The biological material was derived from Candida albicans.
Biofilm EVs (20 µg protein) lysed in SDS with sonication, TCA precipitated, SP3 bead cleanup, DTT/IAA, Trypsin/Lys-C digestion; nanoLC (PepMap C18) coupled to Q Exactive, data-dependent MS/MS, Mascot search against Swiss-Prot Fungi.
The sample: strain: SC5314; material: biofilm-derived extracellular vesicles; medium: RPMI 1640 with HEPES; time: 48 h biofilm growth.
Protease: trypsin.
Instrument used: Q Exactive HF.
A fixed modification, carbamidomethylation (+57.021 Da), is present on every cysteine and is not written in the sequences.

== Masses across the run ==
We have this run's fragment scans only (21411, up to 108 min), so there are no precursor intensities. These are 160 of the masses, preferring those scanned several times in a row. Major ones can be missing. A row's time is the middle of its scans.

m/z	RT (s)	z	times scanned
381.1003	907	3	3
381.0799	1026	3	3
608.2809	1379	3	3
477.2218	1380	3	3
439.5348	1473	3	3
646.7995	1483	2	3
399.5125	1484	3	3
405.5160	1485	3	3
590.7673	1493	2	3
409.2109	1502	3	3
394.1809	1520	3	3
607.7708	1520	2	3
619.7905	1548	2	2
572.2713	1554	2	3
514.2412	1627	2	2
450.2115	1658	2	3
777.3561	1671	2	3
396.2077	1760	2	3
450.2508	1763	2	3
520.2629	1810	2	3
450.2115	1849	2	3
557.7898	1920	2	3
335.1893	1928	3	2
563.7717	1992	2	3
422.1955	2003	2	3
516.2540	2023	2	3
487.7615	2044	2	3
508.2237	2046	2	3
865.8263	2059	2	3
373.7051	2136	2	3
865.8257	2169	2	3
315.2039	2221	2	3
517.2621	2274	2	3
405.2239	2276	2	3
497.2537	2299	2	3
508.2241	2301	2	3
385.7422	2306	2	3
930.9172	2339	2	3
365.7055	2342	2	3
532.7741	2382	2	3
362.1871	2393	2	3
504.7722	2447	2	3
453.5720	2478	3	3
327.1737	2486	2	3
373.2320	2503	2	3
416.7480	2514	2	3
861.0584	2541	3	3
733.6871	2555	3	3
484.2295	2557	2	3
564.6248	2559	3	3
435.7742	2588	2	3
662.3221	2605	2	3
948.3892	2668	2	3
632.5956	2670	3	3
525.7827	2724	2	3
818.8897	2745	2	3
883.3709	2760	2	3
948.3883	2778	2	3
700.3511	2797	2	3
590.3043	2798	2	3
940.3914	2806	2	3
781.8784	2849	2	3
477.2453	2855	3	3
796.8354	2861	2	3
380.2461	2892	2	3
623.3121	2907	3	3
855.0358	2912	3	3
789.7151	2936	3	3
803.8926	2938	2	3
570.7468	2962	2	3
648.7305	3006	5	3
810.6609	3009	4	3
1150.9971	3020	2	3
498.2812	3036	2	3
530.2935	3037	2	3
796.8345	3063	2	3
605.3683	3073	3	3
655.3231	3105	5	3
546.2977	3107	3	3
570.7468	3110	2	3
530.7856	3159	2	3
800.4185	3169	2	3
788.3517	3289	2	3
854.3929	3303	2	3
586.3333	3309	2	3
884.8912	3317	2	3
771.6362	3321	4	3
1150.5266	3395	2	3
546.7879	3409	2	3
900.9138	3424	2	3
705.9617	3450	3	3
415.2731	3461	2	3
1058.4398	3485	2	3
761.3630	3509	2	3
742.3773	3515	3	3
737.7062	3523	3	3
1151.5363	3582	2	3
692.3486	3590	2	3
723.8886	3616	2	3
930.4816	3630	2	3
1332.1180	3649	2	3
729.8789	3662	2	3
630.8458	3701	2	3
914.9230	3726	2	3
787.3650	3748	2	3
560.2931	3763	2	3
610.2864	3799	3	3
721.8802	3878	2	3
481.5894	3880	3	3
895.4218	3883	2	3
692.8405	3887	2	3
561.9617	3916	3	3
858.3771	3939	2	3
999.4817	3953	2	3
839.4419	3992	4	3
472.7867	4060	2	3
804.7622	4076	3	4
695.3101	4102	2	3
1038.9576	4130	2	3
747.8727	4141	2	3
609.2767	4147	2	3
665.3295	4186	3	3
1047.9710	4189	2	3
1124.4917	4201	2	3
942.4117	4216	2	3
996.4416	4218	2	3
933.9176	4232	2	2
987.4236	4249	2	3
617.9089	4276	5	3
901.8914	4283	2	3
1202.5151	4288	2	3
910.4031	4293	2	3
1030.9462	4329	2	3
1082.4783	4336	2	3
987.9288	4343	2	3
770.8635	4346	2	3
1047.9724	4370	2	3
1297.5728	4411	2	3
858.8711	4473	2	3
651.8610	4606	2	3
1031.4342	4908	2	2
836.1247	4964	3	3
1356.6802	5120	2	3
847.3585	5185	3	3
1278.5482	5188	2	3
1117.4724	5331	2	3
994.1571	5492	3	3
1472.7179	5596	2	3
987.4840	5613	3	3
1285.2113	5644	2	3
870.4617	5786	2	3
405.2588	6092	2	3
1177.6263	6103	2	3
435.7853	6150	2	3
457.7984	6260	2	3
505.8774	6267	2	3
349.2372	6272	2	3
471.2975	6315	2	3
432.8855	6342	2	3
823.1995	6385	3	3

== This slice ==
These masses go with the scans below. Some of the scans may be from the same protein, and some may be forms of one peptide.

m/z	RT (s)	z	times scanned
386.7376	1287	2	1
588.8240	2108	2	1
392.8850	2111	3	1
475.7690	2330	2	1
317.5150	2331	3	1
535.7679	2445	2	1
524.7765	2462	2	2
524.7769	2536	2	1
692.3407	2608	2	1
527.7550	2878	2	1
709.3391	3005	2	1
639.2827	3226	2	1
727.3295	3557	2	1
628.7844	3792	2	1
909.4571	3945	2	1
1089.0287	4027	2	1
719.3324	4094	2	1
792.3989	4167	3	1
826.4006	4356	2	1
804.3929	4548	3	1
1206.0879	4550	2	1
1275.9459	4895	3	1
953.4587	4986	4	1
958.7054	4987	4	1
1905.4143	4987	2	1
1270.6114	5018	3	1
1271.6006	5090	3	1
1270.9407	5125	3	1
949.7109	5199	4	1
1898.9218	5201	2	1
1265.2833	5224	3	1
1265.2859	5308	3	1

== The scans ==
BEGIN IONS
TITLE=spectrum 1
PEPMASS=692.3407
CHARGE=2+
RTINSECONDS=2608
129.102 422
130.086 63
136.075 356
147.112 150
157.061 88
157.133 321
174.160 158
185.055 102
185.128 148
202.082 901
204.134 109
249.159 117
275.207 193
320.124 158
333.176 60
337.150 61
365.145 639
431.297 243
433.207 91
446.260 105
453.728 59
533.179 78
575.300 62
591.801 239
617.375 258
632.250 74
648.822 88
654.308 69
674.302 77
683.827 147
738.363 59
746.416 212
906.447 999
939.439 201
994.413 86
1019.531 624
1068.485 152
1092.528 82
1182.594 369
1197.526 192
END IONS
Proposed sequence: SNYLCEWGVKK
Confidence: 0.99
Not ruled out: none close
From: Secreted beta-glucosidase SUN41 (SUN41, Q59NP5)
Peaks accounted for: y1-H2O at 129.102 | y1-NH3 at 130.086 | imm. Y at 136.075 | y1 at 147.112 | b2-NH3 at 185.055 | b2 at 202.082 | y2 at 275.207 | a3 at 337.150 | b3 at 365.145 | y4 at 431.297 | y7^2 at 453.728 | internal CEWG at 533.179 | y9^2 at 591.801 | y5 at 617.375 | y10^2 at 648.822 | parent-NH3^2 at 683.827 | y6 at 746.416 | y7 at 906.447 | y8 at 1019.531 | y9 at 1182.594
Probable second peptide in the scan: ALEESNYELEGK (2+), giving b2 at 185.128 | y2 at 204.134 | y3 at 333.176 | y4 at 446.260 | y5 at 575.300 | y6 at 738.363 | y8 at 939.439 | y9 at 1068.485 | y10 at 1197.526

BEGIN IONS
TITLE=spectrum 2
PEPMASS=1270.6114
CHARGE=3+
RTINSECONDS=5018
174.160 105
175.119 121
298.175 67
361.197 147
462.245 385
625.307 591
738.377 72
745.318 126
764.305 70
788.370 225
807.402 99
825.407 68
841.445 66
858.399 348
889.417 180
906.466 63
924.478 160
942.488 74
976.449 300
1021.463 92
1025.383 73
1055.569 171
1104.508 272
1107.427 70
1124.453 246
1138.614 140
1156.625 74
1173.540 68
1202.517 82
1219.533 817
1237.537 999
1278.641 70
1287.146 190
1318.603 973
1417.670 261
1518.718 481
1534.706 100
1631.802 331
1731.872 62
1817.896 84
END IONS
Proposed sequence: TDYPGTENM[+15.9949]VIPTVVGGGSTSVITVVDQSTYYTWR
Confidence: 0.98
Not ruled out: none close
From: Secreted beta-glucosidase SUN41 (SUN41, Q59NP5)
Peaks accounted for: y1 at 175.119 | internal PTV at 298.175 | y2 at 361.197 | y3 at 462.245 | y4 at 625.307 | b7 at 764.305 | y5 at 788.370 | y13-H2O^2 at 807.402 | y6 at 889.417 | y7 at 976.449 | b9 at 1025.383 | y8 at 1104.508 | b10-NH3 at 1107.427 | b10 at 1124.453 | b11-CH4SO at 1173.540 | y9-NH3 at 1202.517 | y9 at 1219.533 | b11 at 1237.537 | y24-NH3^2 at 1278.641 | y24^2 at 1287.146 | y10 at 1318.603 | y11 at 1417.670 | y12 at 1518.718 | b14 at 1534.706 | y13 at 1631.802 | y15 at 1817.896

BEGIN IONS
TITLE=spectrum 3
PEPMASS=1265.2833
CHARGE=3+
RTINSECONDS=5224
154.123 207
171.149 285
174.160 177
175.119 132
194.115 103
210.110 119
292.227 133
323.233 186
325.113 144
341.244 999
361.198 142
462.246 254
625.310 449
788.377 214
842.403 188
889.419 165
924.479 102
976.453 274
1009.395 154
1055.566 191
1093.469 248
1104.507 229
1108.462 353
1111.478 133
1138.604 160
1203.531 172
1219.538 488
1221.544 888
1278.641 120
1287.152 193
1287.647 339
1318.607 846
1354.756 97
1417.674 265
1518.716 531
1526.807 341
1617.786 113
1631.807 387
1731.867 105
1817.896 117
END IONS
Compared with scan 2, this peptide measures about 15.98 Da lighter. The peaks in common include scan 2's y6, y7, y8, y9, y11, y13, y15 and y24^2. Moved by the same mass: that scan's b9 to 1009.395, b10 to 1108.462, b11 to 1221.544, b14 to 1518.716.
Proposed sequence: TDYPGTENMVIPTVVGGGSTSVITVVDQSTYYTWR
Confidence: 0.99
Not ruled out: none close
From: Secreted beta-glucosidase SUN41 (SUN41, Q59NP5)
Peaks accounted for: y1 at 175.119 | y2 at 361.198 | y3 at 462.246 | y4 at 625.310 | y5 at 788.377 | y6 at 889.419 | y7 at 976.453 | b9 at 1009.395 | y8 at 1104.507 | b10 at 1108.462 | b11-H2O at 1203.531 | y9 at 1219.538 | b11 at 1221.544 | y24-NH3^2 at 1278.641 | y24^2 at 1287.152 | y24^2 13C at 1287.647 | b12 at 1318.607 | y11 at 1417.674 | b14 at 1518.716 | b15 at 1617.786 | y13 at 1631.807 | y15 at 1817.896

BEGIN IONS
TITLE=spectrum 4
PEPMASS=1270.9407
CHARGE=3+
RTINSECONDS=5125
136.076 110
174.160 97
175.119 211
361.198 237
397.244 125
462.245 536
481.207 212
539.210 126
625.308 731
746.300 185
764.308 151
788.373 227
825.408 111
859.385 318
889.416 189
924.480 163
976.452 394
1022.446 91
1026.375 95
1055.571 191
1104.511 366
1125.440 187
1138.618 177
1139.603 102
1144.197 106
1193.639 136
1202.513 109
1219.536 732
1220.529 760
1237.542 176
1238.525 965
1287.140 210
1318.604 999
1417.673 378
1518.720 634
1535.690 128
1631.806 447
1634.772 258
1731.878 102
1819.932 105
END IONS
Compared with scan 2, the neutral mass is about 0.99 Da heavier. Shared peaks include scan 2's y7, y8, y9, y10, y11, y12, y13 and y24^2. Moved by the same mass: scan 2's b9 to 1026.375, b10 to 1125.440, b11 to 1238.525, b14 to 1535.690.
Proposed sequence: TDYPGTEN[+0.9840]M[+15.9949]VIPTVVGGGSTSVITVVDQSTYYTWR
Confidence: 0.98
Not ruled out: none close
From: Secreted beta-glucosidase SUN41 (SUN41, Q59NP5)
Peaks accounted for: imm. Y at 136.076 | y1 at 175.119 | y2 at 361.198 | internal PTVV at 397.244 | y3 at 462.245 | y4 at 625.308 | b7-H2O at 746.300 | b7 at 764.308 | y5 at 788.373 | y6 at 889.416 | y7 at 976.452 | b9 at 1026.375 | y8 at 1104.511 | b10 at 1125.440 | y9-NH3 at 1202.513 | y9 at 1219.536 | b11 at 1238.525 | y24^2 at 1287.140 | y10 at 1318.604 | y11 at 1417.673 | y12 at 1518.720 | b14 at 1535.690 | y13 at 1631.806 | b15 at 1634.772

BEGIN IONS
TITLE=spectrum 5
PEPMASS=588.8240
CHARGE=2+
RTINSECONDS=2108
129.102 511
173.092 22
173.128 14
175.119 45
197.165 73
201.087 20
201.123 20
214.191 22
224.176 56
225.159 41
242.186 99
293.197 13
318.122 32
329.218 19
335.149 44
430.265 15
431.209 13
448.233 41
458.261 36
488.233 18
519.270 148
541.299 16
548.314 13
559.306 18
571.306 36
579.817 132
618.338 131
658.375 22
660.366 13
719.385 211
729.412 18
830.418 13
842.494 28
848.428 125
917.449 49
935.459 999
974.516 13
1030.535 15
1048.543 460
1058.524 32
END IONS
Proposed sequence: KLSETVAICR
Confidence: 0.99
Not ruled out: none close
From: Secreted beta-glucosidase SUN41 (SUN41, Q59NP5)
Peaks accounted for: internal LS-CO at 173.128 | y1 at 175.119 | internal LS at 201.123 | a2 at 214.191 | b2-H2O at 224.176 | b2-NH3 at 225.159 | b2 at 242.186 | y2-NH3 at 318.122 | b3 at 329.218 | y2 at 335.149 | a4 at 430.265 | y3-NH3 at 431.209 | y3 at 448.233 | b4 at 458.261 | y4 at 519.270 | b5-H2O at 541.299 | b5 at 559.306 | parent-H2O^2 at 579.817 | y5 at 618.338 | b6 at 658.375 | y6 at 719.385 | b7 at 729.412 | y7-H2O at 830.418 | b8 at 842.494 | y7 at 848.428 | y8-H2O at 917.449 | y8 at 935.459 | y9-H2O at 1030.535 | y9 at 1048.543

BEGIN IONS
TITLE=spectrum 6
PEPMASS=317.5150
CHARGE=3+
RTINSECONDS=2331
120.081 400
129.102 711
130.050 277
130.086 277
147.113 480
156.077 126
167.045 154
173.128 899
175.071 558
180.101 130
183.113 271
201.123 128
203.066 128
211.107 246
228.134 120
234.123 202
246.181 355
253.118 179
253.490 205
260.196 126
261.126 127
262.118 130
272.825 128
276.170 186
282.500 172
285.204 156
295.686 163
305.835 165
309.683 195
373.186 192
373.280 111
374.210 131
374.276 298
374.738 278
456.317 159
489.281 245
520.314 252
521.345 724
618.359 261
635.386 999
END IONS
Proposed sequence: DSLNFKVK
Confidence: 0.99
Not ruled out: none close
From: Secreted beta-glucosidase SUN41 (SUN41, Q59NP5)
Peaks accounted for: imm. F at 120.081 | y1-H2O at 129.102 | y1-NH3 at 130.086 | y1 at 147.113 | internal SL-CO at 173.128 | a2 at 175.071 | internal SL-H2O at 183.113 | internal SL at 201.123 | b2 at 203.066 | internal LN at 228.134 | internal NF-CO at 234.123 | y2 at 246.181 | internal NF at 262.118 | internal FK at 276.170 | y5-NH3^2 at 309.683 | y3 at 374.276 | y6^2 at 374.738 | internal NFKV at 489.281 | y4 at 521.345 | y5-NH3 at 618.359 | y5 at 635.386

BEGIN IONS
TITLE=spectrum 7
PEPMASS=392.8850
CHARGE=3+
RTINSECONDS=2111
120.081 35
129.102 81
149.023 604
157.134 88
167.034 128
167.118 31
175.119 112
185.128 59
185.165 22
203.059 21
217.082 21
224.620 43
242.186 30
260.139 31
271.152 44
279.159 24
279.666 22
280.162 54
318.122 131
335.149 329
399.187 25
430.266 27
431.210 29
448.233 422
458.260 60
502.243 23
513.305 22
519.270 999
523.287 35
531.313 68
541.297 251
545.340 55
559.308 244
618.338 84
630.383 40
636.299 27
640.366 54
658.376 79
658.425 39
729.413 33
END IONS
Same neutral mass as scan 5, in a different charge state and at about the same time. Recurring here: that scan's b5, b6, b7, y1, y2, y3, y4 and y5.
Proposed sequence: KLSETVAICR
Confidence: 0.99
Not ruled out: none close
From: Secreted beta-glucosidase SUN41 (SUN41, Q59NP5)
Peaks accounted for: internal AI-CO at 157.134 | y1 at 175.119 | internal AI at 185.128 | internal SE at 217.082 | y3^2 at 224.620 | b2 at 242.186 | y4^2 at 260.139 | b5-H2O^2 at 271.152 | y2-NH3 at 318.122 | y2 at 335.149 | a4 at 430.266 | y3-NH3 at 431.210 | y3 at 448.233 | b4 at 458.260 | y4-NH3 at 502.243 | y4 at 519.270 | a5 at 531.313 | b5-H2O at 541.297 | b5 at 559.308 | y5 at 618.338 | a6 at 630.383 | b6-H2O at 640.366 | b6 at 658.376 | b7 at 729.413

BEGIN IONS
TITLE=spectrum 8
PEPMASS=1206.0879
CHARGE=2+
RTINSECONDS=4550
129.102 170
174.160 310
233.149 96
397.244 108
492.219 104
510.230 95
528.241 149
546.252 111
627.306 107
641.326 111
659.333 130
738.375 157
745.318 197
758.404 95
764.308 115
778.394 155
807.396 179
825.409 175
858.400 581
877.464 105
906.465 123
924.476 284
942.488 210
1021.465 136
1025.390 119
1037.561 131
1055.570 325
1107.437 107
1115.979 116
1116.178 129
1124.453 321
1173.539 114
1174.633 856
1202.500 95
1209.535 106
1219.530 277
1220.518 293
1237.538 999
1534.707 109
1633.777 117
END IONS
Compared with scan 2, the neutral mass is about 1398.65 Da lighter. The peaks in common include that scan's b7, b9, b10, b11 and b14. Moved by the same mass: that scan's y13 to 233.149 (y2 here).
Proposed sequence: TDYPGTENM[+15.9949]VIPTVVGGGSTSVIT
Confidence: 0.90
Not ruled out: none close
From: Secreted beta-glucosidase SUN41 (SUN41, Q59NP5)
Peaks accounted for: y2 at 233.149 | internal PTVV at 397.244 | b7 at 764.308 | y9 at 778.394 | y10 at 877.464 | b9 at 1025.390 | b10-NH3 at 1107.437 | b10 at 1124.453 | b11-CH4SO at 1173.539 | y13 at 1174.633 | b11-H2O at 1219.530 | b11-NH3 at 1220.518 | b11 at 1237.538 | b14 at 1534.707 | b15 at 1633.777

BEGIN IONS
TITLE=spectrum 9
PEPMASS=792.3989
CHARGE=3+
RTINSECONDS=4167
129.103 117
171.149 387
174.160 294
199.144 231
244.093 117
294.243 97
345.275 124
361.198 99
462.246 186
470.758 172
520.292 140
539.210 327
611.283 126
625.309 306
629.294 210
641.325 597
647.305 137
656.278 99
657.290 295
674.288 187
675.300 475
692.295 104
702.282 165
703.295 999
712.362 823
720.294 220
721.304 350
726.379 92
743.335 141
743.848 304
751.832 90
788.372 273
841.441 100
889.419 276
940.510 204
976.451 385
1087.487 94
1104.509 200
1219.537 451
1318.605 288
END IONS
Relative to scan 3, this peptide measures about 1418.65 Da lighter. The peaks in common include scan 3's y2, y3, y4, y5, y6, y7, y8 and y9.
Proposed sequence: VVGGGSTSVITVVDQSTYYTWR
Confidence: 0.90
Not ruled out: none close
From: Secreted beta-glucosidase SUN41 (SUN41, Q59NP5)
Peaks accounted for: a2 at 171.149 | b2 at 199.144 | y2 at 361.198 | y3 at 462.246 | y4 at 625.309 | b9-H2O at 726.379 | y5 at 788.372 | y6 at 889.419 | b11-H2O at 940.510 | y7 at 976.451 | y8-NH3 at 1087.487 | y8 at 1104.509 | y9 at 1219.537 | y10 at 1318.605

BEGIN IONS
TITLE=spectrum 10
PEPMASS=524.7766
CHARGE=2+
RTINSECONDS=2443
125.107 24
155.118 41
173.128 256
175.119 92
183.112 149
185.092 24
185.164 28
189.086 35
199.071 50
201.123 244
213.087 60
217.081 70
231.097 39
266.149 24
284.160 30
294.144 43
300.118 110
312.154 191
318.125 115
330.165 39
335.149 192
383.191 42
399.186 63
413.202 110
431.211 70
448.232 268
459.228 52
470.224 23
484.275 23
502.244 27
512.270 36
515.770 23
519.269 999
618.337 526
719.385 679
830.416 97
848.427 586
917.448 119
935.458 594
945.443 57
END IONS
Against scan 7, the neutral mass is about 128.09 Da lighter. Shared peaks include scan 7's y1, y2, y3, y4 and y5. Shifted by that mass: scan 7's b4 to 330.165 (b3 here), b5 to 431.211 (b4 here).
Proposed sequence: LSETVAICR
Confidence: 0.99
Not ruled out: none close
From: Secreted beta-glucosidase SUN41 (SUN41, Q59NP5)
Peaks accounted for: a2 at 173.128 | y1 at 175.119 | b2-H2O at 183.112 | internal SE-CO at 189.086 | internal SE-H2O at 199.071 | b2 at 201.123 | internal ET-H2O at 213.087 | internal SE at 217.081 | internal ET at 231.097 | b3-H2O at 312.154 | y2-NH3 at 318.125 | b3 at 330.165 | y2 at 335.149 | b4-H2O at 413.202 | b4 at 431.211 | y3 at 448.232 | y8-H2O^2 at 459.228 | y4-NH3 at 502.244 | b5-H2O at 512.270 | parent-H2O^2 at 515.770 | y4 at 519.269 | y5 at 618.337 | y6 at 719.385 | y7-H2O at 830.416 | y7 at 848.427 | y8-H2O at 917.448 | y8 at 935.458

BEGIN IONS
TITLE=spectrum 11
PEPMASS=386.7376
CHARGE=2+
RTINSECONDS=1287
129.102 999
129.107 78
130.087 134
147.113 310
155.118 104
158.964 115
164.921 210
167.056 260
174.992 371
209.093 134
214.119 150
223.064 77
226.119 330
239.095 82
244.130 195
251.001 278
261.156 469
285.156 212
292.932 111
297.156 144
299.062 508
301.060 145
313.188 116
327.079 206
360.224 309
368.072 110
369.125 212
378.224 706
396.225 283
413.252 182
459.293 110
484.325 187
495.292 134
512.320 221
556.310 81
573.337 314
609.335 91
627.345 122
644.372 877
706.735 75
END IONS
Proposed sequence: KANVVNK
Confidence: 0.99
Not ruled out: none close
From: Secreted beta-glucosidase SUN41 (SUN41, Q59NP5)
Peaks accounted for: y1-H2O at 129.102 | y1-NH3 at 130.087 | y1 at 147.113 | internal NV at 214.119 | y2-NH3 at 244.130 | y2 at 261.156 | internal ANV at 285.156 | b3-NH3 at 297.156 | internal NVV at 313.188 | y3 at 360.224 | parent-NH3^2 at 378.224 | b4-NH3 at 396.225 | b4 at 413.252 | y4 at 459.293 | a5 at 484.325 | b5-NH3 at 495.292 | b5 at 512.320 | y5-NH3 at 556.310 | y5 at 573.337 | b6-NH3 at 609.335 | y6-NH3 at 627.345 | y6 at 644.372

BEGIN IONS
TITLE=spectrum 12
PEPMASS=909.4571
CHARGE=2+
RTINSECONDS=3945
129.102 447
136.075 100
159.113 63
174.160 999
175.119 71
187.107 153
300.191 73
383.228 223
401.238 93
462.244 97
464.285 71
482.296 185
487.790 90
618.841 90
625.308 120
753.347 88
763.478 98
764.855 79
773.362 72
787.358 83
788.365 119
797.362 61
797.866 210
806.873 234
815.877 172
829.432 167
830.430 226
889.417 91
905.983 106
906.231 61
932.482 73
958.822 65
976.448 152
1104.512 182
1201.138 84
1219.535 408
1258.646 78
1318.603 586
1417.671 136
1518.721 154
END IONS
Against scan 9, this peptide measures about 557.28 Da lighter. Recurring here: that scan's y3, y4, y5, y6, y7, y8, y9 and y10.
Proposed sequence: SVITVVDQSTYYTWR
Confidence: 0.99
Not ruled out: none close
From: Secreted beta-glucosidase SUN41 (SUN41, Q59NP5)
Peaks accounted for: imm. Y at 136.075 | a2 at 159.113 | y1 at 175.119 | b2 at 187.107 | b3 at 300.191 | b4-H2O at 383.228 | b4 at 401.238 | y3 at 462.244 | b5-H2O at 482.296 | y4 at 625.308 | y5 at 788.365 | y6 at 889.417 | y7 at 976.448 | y8 at 1104.512 | y9 at 1219.535 | y10 at 1318.603 | y11 at 1417.671 | y12 at 1518.721

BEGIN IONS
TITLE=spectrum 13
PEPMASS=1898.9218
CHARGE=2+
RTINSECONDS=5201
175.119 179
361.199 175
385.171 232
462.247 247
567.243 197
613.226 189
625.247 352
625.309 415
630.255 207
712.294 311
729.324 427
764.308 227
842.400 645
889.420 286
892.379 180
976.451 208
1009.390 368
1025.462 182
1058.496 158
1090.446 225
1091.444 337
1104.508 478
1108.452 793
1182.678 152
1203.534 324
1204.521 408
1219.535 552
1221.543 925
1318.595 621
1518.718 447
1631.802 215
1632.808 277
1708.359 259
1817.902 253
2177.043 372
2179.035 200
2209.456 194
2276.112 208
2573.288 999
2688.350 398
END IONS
Proposed sequence: TDYPGTENMVIPTVVGGGSTSVITVVDQSTYYTWR at M+3
Confidence: 0.99
Not ruled out: none close
From: Secreted beta-glucosidase SUN41 (SUN41, Q59NP5)
Peaks accounted for: y1 at 175.119 | y2 at 361.199 | internal PGTE at 385.171 | y3 at 462.247 | y4 at 625.309 | internal PGTENM at 630.255 | b7 at 764.308 | y6 at 889.420 | y7 at 976.451 | b9 at 1009.390 | b10-H2O at 1090.446 | b10-H2O 13C at 1091.444 | y8 at 1104.508 | b10 at 1108.452 | b11-H2O at 1203.534 | b11-NH3 at 1204.521 | y9 at 1219.535 | b11 at 1221.543 | b12 at 1318.595 | b14 at 1518.718 | y13 at 1631.802 | y13 13C at 1632.808 | y15 at 1817.902 | y20 at 2177.043 | b23 at 2276.112 | y24 at 2573.288

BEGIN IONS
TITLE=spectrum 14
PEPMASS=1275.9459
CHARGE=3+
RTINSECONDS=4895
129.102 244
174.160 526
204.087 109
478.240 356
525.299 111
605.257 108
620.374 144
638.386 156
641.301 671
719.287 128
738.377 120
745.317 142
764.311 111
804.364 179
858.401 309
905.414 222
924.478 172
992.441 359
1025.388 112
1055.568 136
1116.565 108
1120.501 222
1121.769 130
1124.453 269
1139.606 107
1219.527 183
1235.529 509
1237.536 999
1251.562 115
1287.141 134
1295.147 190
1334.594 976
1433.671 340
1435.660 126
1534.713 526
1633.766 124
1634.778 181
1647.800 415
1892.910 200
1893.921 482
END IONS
Relative to scan 2, this peptide measures about 16.00 Da heavier. Recurring here: that scan's b7, b9, b10, b11 and b14. Moved by the same mass: that scan's y3 to 478.240, y4 to 641.301, y5 to 804.364, y6 to 905.414, y7 to 992.441.
Proposed sequence: TDYPGTENM[+15.9949]VIPTVVGGGSTSVITVVDQSTYYTW[+15.9949]R
Confidence: 0.70
Not ruled out: something else - 0.30
From: Secreted beta-glucosidase SUN41 (SUN41, Q59NP5), if the peptide is right
Peaks accounted for: y3 at 478.240 | y4 at 641.301 | b7 at 764.311 | y5 at 804.364 | y6 at 905.414 | y7 at 992.441 | b9 at 1025.388 | y8 at 1120.501 | b10 at 1124.453 | b11-H2O at 1219.527 | y9 at 1235.529 | b11 at 1237.536 | y24^2 at 1295.147 | b12 at 1334.594 | y11 at 1433.671 | b13 at 1435.660 | b14 at 1534.713 | b15 at 1633.766 | b15 13C at 1634.778 | y13 at 1647.800

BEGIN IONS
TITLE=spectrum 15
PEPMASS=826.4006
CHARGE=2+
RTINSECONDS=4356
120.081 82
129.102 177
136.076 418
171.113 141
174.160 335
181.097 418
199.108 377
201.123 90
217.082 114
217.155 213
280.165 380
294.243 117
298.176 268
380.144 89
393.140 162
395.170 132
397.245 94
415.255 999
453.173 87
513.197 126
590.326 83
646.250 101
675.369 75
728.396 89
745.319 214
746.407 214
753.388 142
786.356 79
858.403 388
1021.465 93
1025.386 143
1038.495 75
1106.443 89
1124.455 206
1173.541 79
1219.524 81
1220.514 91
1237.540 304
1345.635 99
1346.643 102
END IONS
Relative to scan 8, this peptide measures about 759.37 Da lighter. Shared peaks include scan 8's b9, b10 and b11. Moved by the same mass: scan 8's y13 to 415.255 (y4 here).
Proposed sequence: TDYPGTENM[+15.9949]VIPTVV
Confidence: 0.90
Not ruled out: none close
From: Secreted beta-glucosidase SUN41 (SUN41, Q59NP5)
Peaks accounted for: imm. Y at 136.076 | b2 at 217.082 | y2 at 217.155 | internal PTV-H2O at 280.165 | internal PTV at 298.176 | b3 at 380.144 | y4-H2O at 397.245 | y4 at 415.255 | internal PGTENM[+15.9949] at 646.250 | b9 at 1025.386 | b10-H2O at 1106.443 | b10 at 1124.455 | b11-CH4SO at 1173.541 | b11-H2O at 1219.524 | b11-NH3 at 1220.514 | b11 at 1237.540

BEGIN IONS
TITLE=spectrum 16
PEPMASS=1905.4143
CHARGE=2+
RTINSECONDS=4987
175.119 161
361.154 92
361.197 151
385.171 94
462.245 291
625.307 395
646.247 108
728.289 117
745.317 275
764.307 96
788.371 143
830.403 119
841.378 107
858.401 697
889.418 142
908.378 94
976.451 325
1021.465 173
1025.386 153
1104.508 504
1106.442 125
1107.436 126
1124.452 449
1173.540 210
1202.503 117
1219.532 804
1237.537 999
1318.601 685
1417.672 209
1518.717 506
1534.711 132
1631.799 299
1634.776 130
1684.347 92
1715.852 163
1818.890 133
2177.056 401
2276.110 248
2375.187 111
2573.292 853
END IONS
Same neutral mass as scan 2, in a different charge state. Recurring here: that scan's y6, y7, y8, y9, y10, y11, y12 and y13.
Proposed sequence: TDYPGTENM[+15.9949]VIPTVVGGGSTSVITVVDQSTYYTWR
Confidence: 0.99
Not ruled out: none close
From: Secreted beta-glucosidase SUN41 (SUN41, Q59NP5)
Peaks accounted for: y1 at 175.119 | internal NM[+15.9949]V at 361.154 | y2 at 361.197 | internal PGTE at 385.171 | y3 at 462.245 | y4 at 625.307 | internal PGTENM[+15.9949] at 646.247 | b7 at 764.307 | y5 at 788.371 | y6 at 889.418 | y7 at 976.451 | b9 at 1025.386 | y8 at 1104.508 | b10-H2O at 1106.442 | b10-NH3 at 1107.436 | b10 at 1124.452 | b11-CH4SO at 1173.540 | y9-NH3 at 1202.503 | y9 at 1219.532 | b11 at 1237.537 | y10 at 1318.601 | y11 at 1417.672 | y12 at 1518.717 | b14 at 1534.711 | y13 at 1631.799 | y32^2 at 1715.852 | y20 at 2177.056 | y21 at 2276.110 | y22 at 2375.187 | y24 at 2573.292

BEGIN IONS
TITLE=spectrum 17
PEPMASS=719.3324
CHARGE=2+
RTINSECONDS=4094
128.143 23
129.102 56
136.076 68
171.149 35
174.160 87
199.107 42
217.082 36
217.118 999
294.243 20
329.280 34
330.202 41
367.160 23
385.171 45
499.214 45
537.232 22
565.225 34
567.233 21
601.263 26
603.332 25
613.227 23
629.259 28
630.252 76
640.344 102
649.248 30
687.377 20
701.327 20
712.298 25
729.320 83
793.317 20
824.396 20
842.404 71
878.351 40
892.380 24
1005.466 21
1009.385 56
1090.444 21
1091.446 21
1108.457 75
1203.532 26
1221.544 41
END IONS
Relative to scan 3, the neutral mass is about 2356.18 Da lighter. The peaks in common include scan 3's b9, b10 and b11.
Proposed sequence: TDYPGTENMVIPT
Confidence: 0.90
Not ruled out: none close
From: Secreted beta-glucosidase SUN41 (SUN41, Q59NP5)
Peaks accounted for: imm. Y at 136.076 | y2-H2O at 199.107 | b2 at 217.082 | y2 at 217.118 | y3 at 330.202 | internal PGTE at 385.171 | internal PGTEN at 499.214 | internal PGTENM at 630.252 | b8 at 878.351 | b9 at 1009.385 | b10-H2O at 1090.444 | b10-H2O 13C at 1091.446 | b10 at 1108.457 | b11-H2O at 1203.532 | b11 at 1221.544

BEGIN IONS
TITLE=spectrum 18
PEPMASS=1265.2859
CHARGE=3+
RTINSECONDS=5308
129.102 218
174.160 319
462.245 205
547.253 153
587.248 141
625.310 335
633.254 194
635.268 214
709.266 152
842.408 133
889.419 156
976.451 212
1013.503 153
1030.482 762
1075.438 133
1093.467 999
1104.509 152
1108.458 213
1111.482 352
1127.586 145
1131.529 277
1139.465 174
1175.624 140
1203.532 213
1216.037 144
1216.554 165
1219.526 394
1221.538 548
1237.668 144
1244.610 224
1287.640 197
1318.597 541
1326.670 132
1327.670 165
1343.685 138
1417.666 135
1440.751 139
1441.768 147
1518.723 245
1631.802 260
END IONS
Same precursor as scan 3. Recurring here: that scan's y3, y4, y6, y7, y8, y9, y11 and y13.
Proposed sequence: TDYPGTENMVIPTVVGGGSTSVITVVDQSTYYTWR
Confidence: 0.90
Not ruled out: none close
From: Secreted beta-glucosidase SUN41 (SUN41, Q59NP5)
Peaks accounted for: y3 at 462.245 | y4 at 625.310 | b6 at 635.268 | y6 at 889.419 | y7 at 976.451 | y8 at 1104.509 | b10 at 1108.458 | b11-H2O at 1203.532 | y9 at 1219.526 | b11 at 1221.538 | b12 at 1318.597 | y25^2 at 1343.685 | y11 at 1417.666 | b14 at 1518.723 | y13 at 1631.802

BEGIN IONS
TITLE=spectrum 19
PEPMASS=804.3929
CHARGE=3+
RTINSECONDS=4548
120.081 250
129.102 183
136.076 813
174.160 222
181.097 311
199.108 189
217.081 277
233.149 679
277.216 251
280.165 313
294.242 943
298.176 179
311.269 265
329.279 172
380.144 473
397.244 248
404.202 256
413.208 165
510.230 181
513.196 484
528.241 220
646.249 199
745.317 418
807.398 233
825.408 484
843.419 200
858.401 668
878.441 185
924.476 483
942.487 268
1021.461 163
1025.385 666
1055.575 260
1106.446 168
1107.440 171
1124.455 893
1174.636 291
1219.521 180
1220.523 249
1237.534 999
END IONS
The same neutral mass as scan 8, at another charge and at about the same time. The peaks in common include scan 8's b9, b10, b11, y2 and y13.
Proposed sequence: TDYPGTENM[+15.9949]VIPTVVGGGSTSVIT
Confidence: 0.90
Not ruled out: none close
From: Secreted beta-glucosidase SUN41 (SUN41, Q59NP5)
Peaks accounted for: imm. Y at 136.076 | internal PT-H2O at 181.097 | internal PT at 199.108 | b2 at 217.081 | y2 at 233.149 | internal PTV-H2O at 280.165 | internal PTV at 298.176 | b3 at 380.144 | internal PTVV at 397.244 | internal PGTENM[+15.9949] at 646.249 | b9 at 1025.385 | b10-H2O at 1106.446 | b10-H2O 13C at 1107.440 | b10 at 1124.455 | y13 at 1174.636 | b11-H2O at 1219.521 | b11-NH3 at 1220.523 | b11 at 1237.534

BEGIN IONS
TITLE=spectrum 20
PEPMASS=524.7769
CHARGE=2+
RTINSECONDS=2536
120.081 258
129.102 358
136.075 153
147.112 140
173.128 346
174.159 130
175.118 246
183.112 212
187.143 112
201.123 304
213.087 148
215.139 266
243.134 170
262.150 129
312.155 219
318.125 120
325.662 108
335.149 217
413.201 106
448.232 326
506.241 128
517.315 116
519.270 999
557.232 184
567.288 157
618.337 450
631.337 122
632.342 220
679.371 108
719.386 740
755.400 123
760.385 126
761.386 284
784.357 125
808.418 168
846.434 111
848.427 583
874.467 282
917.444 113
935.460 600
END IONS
Same precursor as scan 10, but 2 min later. Shared peaks include that scan's y1, y2, y3, y4, y5, y6, y7 and y8.
Proposed sequence: LSETVAICR
Confidence: 0.99
Not ruled out: none close
From: Secreted beta-glucosidase SUN41 (SUN41, Q59NP5)
Peaks accounted for: a2 at 173.128 | y1 at 175.118 | b2-H2O at 183.112 | b2 at 201.123 | b3-H2O at 312.155 | y2-NH3 at 318.125 | y2 at 335.149 | b4-H2O at 413.201 | y3 at 448.232 | y4 at 519.270 | y5 at 618.337 | y6 at 719.386 | y7 at 848.427 | y8-H2O at 917.444 | y8 at 935.460

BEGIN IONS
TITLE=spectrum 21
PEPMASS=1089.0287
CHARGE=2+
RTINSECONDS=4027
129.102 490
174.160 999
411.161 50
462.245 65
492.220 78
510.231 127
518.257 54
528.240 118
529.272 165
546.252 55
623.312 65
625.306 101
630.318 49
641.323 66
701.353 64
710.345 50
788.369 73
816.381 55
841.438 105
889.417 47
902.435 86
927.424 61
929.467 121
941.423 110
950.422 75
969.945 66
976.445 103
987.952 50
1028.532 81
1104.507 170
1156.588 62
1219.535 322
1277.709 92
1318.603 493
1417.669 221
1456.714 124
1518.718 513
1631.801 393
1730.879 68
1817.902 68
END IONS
Relative to scan 9, the neutral mass is about 198.13 Da lighter. Recurring here: scan 9's y3, y4, y5, y6, y7, y8, y9 and y10.
Proposed sequence: GGGSTSVITVVDQSTYYTWR
Confidence: 0.99
Not ruled out: none close
From: Secreted beta-glucosidase SUN41 (SUN41, Q59NP5)
Peaks accounted for: y3 at 462.245 | a7 at 518.257 | b7-H2O at 528.240 | b7 at 546.252 | y4 at 625.306 | b8-H2O at 641.323 | y5 at 788.369 | b10-H2O at 841.438 | y6 at 889.417 | y7 at 976.445 | y8 at 1104.507 | y9 at 1219.535 | y10 at 1318.603 | y11 at 1417.669 | y12 at 1518.718 | y13 at 1631.801 | y14 at 1730.879 | y15 at 1817.902

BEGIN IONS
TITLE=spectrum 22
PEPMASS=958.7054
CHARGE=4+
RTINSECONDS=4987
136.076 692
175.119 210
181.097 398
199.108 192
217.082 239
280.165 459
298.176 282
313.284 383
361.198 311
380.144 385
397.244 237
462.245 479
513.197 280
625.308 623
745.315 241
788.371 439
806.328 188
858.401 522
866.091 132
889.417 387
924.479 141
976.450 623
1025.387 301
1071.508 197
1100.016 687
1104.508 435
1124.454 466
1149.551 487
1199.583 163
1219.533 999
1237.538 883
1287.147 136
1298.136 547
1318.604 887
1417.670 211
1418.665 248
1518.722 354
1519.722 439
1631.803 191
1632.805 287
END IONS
Proposed sequence: not identified

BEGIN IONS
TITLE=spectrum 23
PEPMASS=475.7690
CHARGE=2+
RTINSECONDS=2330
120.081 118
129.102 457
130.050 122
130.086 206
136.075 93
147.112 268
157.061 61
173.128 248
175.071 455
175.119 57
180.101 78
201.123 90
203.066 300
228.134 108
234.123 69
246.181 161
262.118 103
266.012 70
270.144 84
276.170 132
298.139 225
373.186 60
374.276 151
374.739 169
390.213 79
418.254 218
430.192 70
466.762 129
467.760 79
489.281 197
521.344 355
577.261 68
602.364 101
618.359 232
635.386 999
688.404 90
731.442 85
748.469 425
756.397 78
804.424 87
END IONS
Same neutral mass as scan 6, in a different charge state and at about the same time. Shared peaks include scan 6's b2, y1, y2, y3, y4, y5 and y6^2.
Proposed sequence: DSLNFKVK
Confidence: 0.99
Not ruled out: none close
From: Secreted beta-glucosidase SUN41 (SUN41, Q59NP5)
Peaks accounted for: imm. F at 120.081 | y1-H2O at 129.102 | y1-NH3 at 130.086 | y1 at 147.112 | internal SL-CO at 173.128 | a2 at 175.071 | internal SL at 201.123 | b2 at 203.066 | internal LN at 228.134 | internal NF-CO at 234.123 | y2 at 246.181 | internal NF at 262.118 | internal FK at 276.170 | b3-H2O at 298.139 | y3 at 374.276 | y6^2 at 374.739 | internal NFK at 390.213 | y7^2 at 418.254 | b4 at 430.192 | parent-H2O^2 at 466.762 | internal NFKV at 489.281 | y4 at 521.344 | b5 at 577.261 | y5-NH3 at 618.359 | y5 at 635.386 | y6-NH3 at 731.442 | y6 at 748.469 | b7 at 804.424

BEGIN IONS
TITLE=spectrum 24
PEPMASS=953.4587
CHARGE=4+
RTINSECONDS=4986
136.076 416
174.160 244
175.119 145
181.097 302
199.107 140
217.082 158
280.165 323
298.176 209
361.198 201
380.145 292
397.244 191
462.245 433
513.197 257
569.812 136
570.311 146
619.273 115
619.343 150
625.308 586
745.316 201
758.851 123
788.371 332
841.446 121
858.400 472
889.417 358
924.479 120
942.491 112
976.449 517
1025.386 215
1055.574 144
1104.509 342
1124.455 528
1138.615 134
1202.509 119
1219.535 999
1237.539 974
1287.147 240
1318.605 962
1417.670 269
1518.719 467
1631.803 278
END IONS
Proposed sequence: TDYPGTENM[+15.9949]VIPTVVGGGSTSVITVVDQSTYYTWR at M+1
Confidence: 0.95
Not ruled out: none close
From: Secreted beta-glucosidase SUN41 (SUN41, Q59NP5)
Peaks accounted for: imm. Y at 136.076 | y1 at 175.119 | internal PT-H2O at 181.097 | internal PT at 199.107 | b2 at 217.082 | internal PTV-H2O at 280.165 | internal PTV at 298.176 | y2 at 361.198 | b3 at 380.145 | internal PTVV at 397.244 | y3 at 462.245 | y4 at 625.308 | y5 at 788.371 | y6 at 889.417 | y7 at 976.449 | b9 at 1025.386 | y8 at 1104.509 | b10 at 1124.455 | y9-NH3 at 1202.509 | y9 at 1219.535 | b11 at 1237.539 | y24^2 at 1287.147 | y10 at 1318.605 | y11 at 1417.670 | y12 at 1518.719 | y13 at 1631.803

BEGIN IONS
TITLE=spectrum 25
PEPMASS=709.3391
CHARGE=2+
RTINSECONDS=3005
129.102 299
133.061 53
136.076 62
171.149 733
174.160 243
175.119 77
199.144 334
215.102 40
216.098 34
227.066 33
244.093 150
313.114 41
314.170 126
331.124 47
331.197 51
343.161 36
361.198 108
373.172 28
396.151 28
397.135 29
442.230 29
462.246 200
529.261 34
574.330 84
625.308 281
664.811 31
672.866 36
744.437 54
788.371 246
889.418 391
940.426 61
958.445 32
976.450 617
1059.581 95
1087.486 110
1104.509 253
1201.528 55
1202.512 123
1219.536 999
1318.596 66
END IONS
Compared with scan 12, this peptide measures about 400.24 Da lighter. The peaks in common include scan 12's y3, y4, y5, y6, y7, y8, y9 and y10.
Proposed sequence: VVDQSTYYTWR
Confidence: 0.99
Not ruled out: none close
From: Secreted beta-glucosidase SUN41 (SUN41, Q59NP5)
Peaks accounted for: imm. Y at 136.076 | a2 at 171.149 | y1 at 175.119 | b2 at 199.144 | internal VD at 215.102 | internal QS at 216.098 | internal DQ at 244.093 | internal DQS-H2O at 313.114 | b3 at 314.170 | internal DQS at 331.124 | internal VDQ at 343.161 | y2 at 361.198 | b4 at 442.230 | y3 at 462.246 | b5 at 529.261 | y4 at 625.308 | y5 at 788.371 | y6 at 889.418 | y7-H2O at 958.445 | y7 at 976.450 | y8-NH3 at 1087.486 | y8 at 1104.509 | y9-H2O at 1201.528 | y9-NH3 at 1202.512 | y9 at 1219.536 | y10 at 1318.596

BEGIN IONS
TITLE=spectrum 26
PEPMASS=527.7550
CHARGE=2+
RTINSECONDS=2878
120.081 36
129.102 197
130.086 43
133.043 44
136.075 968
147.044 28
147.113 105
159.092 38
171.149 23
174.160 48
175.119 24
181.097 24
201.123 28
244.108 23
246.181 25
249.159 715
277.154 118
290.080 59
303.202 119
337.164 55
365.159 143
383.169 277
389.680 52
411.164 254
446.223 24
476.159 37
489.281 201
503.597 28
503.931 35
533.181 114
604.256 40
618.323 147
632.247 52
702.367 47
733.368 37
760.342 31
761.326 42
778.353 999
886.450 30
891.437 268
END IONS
Proposed sequence: YLCEWGVK
Confidence: 0.99
Not ruled out: none close
From: Secreted beta-glucosidase SUN41 (SUN41, Q59NP5)
Peaks accounted for: y1-H2O at 129.102 | y1-NH3 at 130.086 | imm. C(cam) at 133.043 | imm. Y at 136.075 | y1 at 147.113 | imm. W at 159.092 | internal WG at 244.108 | y2 at 246.181 | a2 at 249.159 | b2 at 277.154 | internal CE at 290.080 | y3 at 303.202 | y6^2 at 389.680 | y7^2 at 446.223 | internal CEW at 476.159 | y4 at 489.281 | internal CEWG at 533.181 | y5 at 618.323 | y6-H2O at 760.342 | y6-NH3 at 761.326 | y6 at 778.353 | y7 at 891.437

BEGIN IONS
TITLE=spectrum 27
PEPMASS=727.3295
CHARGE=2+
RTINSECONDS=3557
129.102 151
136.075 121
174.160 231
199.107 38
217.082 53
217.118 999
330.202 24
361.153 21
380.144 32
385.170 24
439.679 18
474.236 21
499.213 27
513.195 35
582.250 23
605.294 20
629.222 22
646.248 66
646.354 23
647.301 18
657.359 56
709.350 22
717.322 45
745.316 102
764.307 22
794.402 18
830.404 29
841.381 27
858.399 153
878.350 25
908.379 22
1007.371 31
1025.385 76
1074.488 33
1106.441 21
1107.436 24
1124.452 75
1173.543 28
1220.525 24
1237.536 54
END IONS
Against scan 17, the neutral mass is about 15.99 Da heavier. The peaks in common include that scan's b2, b8, y2 and y3. Moved by the same mass: scan 17's b9 to 1025.385, b10 to 1124.452, b11 to 1237.536.
Proposed sequence: TDYPGTENM[+15.9949]VIPT
Confidence: 0.99
Not ruled out: none close
From: Secreted beta-glucosidase SUN41 (SUN41, Q59NP5)
Peaks accounted for: imm. Y at 136.075 | y2-H2O at 199.107 | b2 at 217.082 | y2 at 217.118 | y3 at 330.202 | internal NM[+15.9949]V at 361.153 | b3 at 380.144 | internal PGTE at 385.170 | internal NM[+15.9949]VI at 474.236 | internal PGTEN at 499.213 | internal PGTENM[+15.9949] at 646.248 | b7 at 764.307 | b8 at 878.350 | b9-H2O at 1007.371 | b9 at 1025.385 | b10-H2O at 1106.441 | b10-NH3 at 1107.436 | b10 at 1124.452 | b11-CH4SO at 1173.543 | b11 at 1237.536

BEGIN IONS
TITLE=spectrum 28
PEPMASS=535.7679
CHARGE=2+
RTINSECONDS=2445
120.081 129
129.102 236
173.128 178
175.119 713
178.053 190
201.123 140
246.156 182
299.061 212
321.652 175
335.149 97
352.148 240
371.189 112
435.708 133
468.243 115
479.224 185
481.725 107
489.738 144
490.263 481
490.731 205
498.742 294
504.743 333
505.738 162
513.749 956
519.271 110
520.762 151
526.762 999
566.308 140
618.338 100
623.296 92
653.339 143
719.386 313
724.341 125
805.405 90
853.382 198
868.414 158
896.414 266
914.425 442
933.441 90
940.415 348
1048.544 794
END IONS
Relative to scan 20, the neutral mass is about 21.98 Da heavier. Recurring here: scan 20's b2, y1, y2, y4, y5 and y6.
Proposed sequence: LSETVAICR and a sodium ion in place of a proton (+21.982 Da), position not fixed by the fragments
Confidence: 0.90
Not ruled out: none close
From: Secreted beta-glucosidase SUN41 (SUN41, Q59NP5)
Peaks accounted for: a2 at 173.128 | y1 at 175.119 | b2 at 201.123 | y2 at 335.149 | b3 at 352.148 | y7^2 at 435.708 | y8^2 at 479.224 | y4 at 519.271 | parent-H2O^2 at 526.762 | y5 at 618.338 | b6 at 623.296 | y6 at 719.386 | y7-NH3 at 853.382 | a8 at 868.414 | b8 at 896.414 | y8-NH3 at 940.415

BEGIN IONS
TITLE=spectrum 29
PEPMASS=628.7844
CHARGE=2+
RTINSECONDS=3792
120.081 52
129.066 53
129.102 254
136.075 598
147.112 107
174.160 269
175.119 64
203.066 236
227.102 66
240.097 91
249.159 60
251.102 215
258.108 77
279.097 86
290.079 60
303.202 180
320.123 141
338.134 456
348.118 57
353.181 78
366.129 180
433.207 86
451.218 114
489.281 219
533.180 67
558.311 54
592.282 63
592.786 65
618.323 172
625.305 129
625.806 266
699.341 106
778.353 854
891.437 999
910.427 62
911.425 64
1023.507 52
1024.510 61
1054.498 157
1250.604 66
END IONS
Compared with scan 26, this peptide measures about 202.06 Da heavier. The peaks in common include that scan's y1, y3, y4, y5, y6 and y7.
Proposed sequence: SN[+0.9840]YLCEWGVK
Confidence: 0.95
Not ruled out: none close
From: Secreted beta-glucosidase SUN41 (SUN41, Q59NP5)
Peaks accounted for: y1-H2O at 129.102 | imm. Y at 136.075 | y1 at 147.112 | b2 at 203.066 | internal N[+0.9840]Y-CO at 251.102 | internal N[+0.9840]Y at 279.097 | internal CE at 290.079 | y3 at 303.202 | a3 at 338.134 | b3-H2O at 348.118 | b3 at 366.129 | y4 at 489.281 | internal CEWG at 533.180 | y5 at 618.323 | y6 at 778.353 | y7 at 891.437 | y8 at 1054.498

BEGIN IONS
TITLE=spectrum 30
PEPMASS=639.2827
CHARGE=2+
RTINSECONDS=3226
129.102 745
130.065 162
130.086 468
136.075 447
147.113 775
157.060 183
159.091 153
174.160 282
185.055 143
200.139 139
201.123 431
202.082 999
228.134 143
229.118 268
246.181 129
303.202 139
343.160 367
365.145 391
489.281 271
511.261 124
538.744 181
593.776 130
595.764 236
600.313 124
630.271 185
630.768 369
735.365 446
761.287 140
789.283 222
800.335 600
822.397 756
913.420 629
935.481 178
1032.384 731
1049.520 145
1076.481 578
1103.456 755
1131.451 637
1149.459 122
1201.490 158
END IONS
Against scan 29, the neutral mass is about 21.00 Da heavier. Shared peaks include that scan's y1, y3 and y4.
Proposed sequence: SNYLCEWGVK + a sodium ion in place of a proton (+21.982 Da) (site open)
Confidence: 0.90
Not ruled out: none close
From: Secreted beta-glucosidase SUN41 (SUN41, Q59NP5)
Peaks accounted for: y1-H2O at 129.102 | y1-NH3 at 130.086 | imm. Y at 136.075 | y1 at 147.113 | imm. W at 159.091 | b2-NH3 at 185.055 | b2 at 202.082 | y2 at 246.181 | y3 at 303.202 | b3 at 365.145 | y4 at 489.281 | y8^2 at 538.744 | y9^2 at 595.764 | parent-H2O^2 at 630.271 | parent-NH3^2 at 630.768 | a6 at 761.287 | b6 at 789.283 | y6 at 800.335 | y7 at 913.420 | b8 at 1032.384 | y8 at 1076.481 | a9 at 1103.456 | b9 at 1131.451

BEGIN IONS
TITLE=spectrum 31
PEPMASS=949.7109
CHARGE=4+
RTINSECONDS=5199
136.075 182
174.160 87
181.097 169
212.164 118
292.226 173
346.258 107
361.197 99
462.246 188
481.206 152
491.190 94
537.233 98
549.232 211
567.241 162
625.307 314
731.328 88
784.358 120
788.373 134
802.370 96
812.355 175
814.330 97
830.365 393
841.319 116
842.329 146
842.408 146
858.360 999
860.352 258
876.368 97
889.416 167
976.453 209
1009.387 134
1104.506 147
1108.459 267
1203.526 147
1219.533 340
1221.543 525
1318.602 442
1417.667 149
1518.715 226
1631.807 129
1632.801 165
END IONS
Proposed sequence: TDYPGTENMVIPTVVGGGSTSVITVVDQSTYYTWR at M+2
Confidence: 0.90
Not ruled out: none close
From: Secreted beta-glucosidase SUN41 (SUN41, Q59NP5)
Peaks accounted for: imm. Y at 136.075 | y2 at 361.197 | y3 at 462.246 | y4 at 625.307 | y5 at 788.373 | y6 at 889.416 | y7 at 976.453 | b9 at 1009.387 | y8 at 1104.506 | b10 at 1108.459 | b11-H2O at 1203.526 | y9 at 1219.533 | b11 at 1221.543 | b12 at 1318.602 | y11 at 1417.667 | b14 at 1518.715 | y13 at 1631.807 | y13 13C at 1632.801

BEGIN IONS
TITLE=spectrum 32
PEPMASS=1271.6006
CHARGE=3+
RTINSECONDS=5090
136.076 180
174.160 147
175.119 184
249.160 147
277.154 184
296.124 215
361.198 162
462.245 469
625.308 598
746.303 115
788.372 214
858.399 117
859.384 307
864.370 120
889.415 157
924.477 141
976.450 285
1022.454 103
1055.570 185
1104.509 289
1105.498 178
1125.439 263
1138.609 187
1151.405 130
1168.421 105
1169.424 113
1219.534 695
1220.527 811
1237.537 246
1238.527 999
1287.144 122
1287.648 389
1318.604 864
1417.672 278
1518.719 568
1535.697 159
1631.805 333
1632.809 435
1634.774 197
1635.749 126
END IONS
Proposed sequence: TDYPGTEN[+0.9840]M[+15.9949]VIPTVVGGGSTSVITVVDQSTYYTWR at M+2
Confidence: 0.90
Not ruled out: none close
From: Secreted beta-glucosidase SUN41 (SUN41, Q59NP5)
Peaks accounted for: imm. Y at 136.076 | y1 at 175.119 | y2 at 361.198 | y3 at 462.245 | y4 at 625.308 | b7-H2O at 746.303 | y5 at 788.372 | y6 at 889.415 | y7 at 976.450 | y8 at 1104.509 | b10 at 1125.439 | y9 at 1219.534 | y9 13C at 1220.527 | b11 at 1238.527 | y24^2 at 1287.144 | y24^2 13C at 1287.648 | y10 at 1318.604 | y11 at 1417.672 | y12 at 1518.719 | b14 at 1535.697 | y13 at 1631.805 | y13 13C at 1632.809

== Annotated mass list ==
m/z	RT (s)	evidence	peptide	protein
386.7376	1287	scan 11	KANVVNK	SUN41
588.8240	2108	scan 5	KLSETVAICR	SUN41
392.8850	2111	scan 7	KLSETVAICR	SUN41
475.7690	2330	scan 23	DSLNFKVK	SUN41
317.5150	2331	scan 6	DSLNFKVK	SUN41
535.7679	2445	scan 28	LSETVAICR and a sodium ion in place of a proton (+21.982 Da), position not fixed by the fragments	SUN41
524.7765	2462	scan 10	LSETVAICR	SUN41
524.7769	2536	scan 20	LSETVAICR	SUN41
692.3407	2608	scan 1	SNYLCEWGVKK	SUN41
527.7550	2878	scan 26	YLCEWGVK	SUN41
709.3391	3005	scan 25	VVDQSTYYTWR	SUN41
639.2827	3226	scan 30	SNYLCEWGVK with a sodium ion in place of a proton (+21.982 Da) (unlocalised)	SUN41
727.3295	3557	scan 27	TDYPGTENM[+15.9949]VIPT	SUN41
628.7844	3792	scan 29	SN[+0.9840]YLCEWGVK	SUN41
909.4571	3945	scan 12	SVITVVDQSTYYTWR	SUN41
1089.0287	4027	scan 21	GGGSTSVITVVDQSTYYTWR	SUN41
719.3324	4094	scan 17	TDYPGTENMVIPT	SUN41
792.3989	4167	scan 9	VVGGGSTSVITVVDQSTYYTWR	SUN41
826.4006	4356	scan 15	TDYPGTENM[+15.9949]VIPTVV	SUN41
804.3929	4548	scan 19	TDYPGTENM[+15.9949]VIPTVVGGGSTSVIT	SUN41
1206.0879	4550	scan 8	TDYPGTENM[+15.9949]VIPTVVGGGSTSVIT	SUN41
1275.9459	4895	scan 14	TDYPGTENM[+15.9949]VIPTVVGGGSTSVITVVDQSTYYTW[+15.9949]R (uncertain)	SUN41, if the peptide is right
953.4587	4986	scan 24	TDYPGTENM[+15.9949]VIPTVVGGGSTSVITVVDQSTYYTWR at M+1	SUN41
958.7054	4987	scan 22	unlabelled	-
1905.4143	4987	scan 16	TDYPGTENM[+15.9949]VIPTVVGGGSTSVITVVDQSTYYTWR	SUN41
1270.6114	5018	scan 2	TDYPGTENM[+15.9949]VIPTVVGGGSTSVITVVDQSTYYTWR	SUN41
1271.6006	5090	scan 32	TDYPGTEN[+0.9840]M[+15.9949]VIPTVVGGGSTSVITVVDQSTYYTWR at M+2	SUN41
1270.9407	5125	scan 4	TDYPGTEN[+0.9840]M[+15.9949]VIPTVVGGGSTSVITVVDQSTYYTWR	SUN41
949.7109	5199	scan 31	TDYPGTENMVIPTVVGGGSTSVITVVDQSTYYTWR at M+2	SUN41
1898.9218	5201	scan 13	TDYPGTENMVIPTVVGGGSTSVITVVDQSTYYTWR at M+3	SUN41
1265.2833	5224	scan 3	TDYPGTENMVIPTVVGGGSTSVITVVDQSTYYTWR	SUN41
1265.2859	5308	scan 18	TDYPGTENMVIPTVVGGGSTSVITVVDQSTYYTWR	SUN41

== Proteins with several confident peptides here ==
- Scans 1, 2, 3, 4, 5, 6, 7, 8, 9, 10, 11, 12, 13, 15, 16, 17, 18, 19, 20, 21, 23, 24, 25, 26, 27, 28, 29, 30, 31 and 32: 15 peptides of Secreted beta-glucosidase SUN41 (SUN41, Q59NP5). These scans cover residues 249-309 and 368-375 of its 418 residues. Scan 14 may belong here too.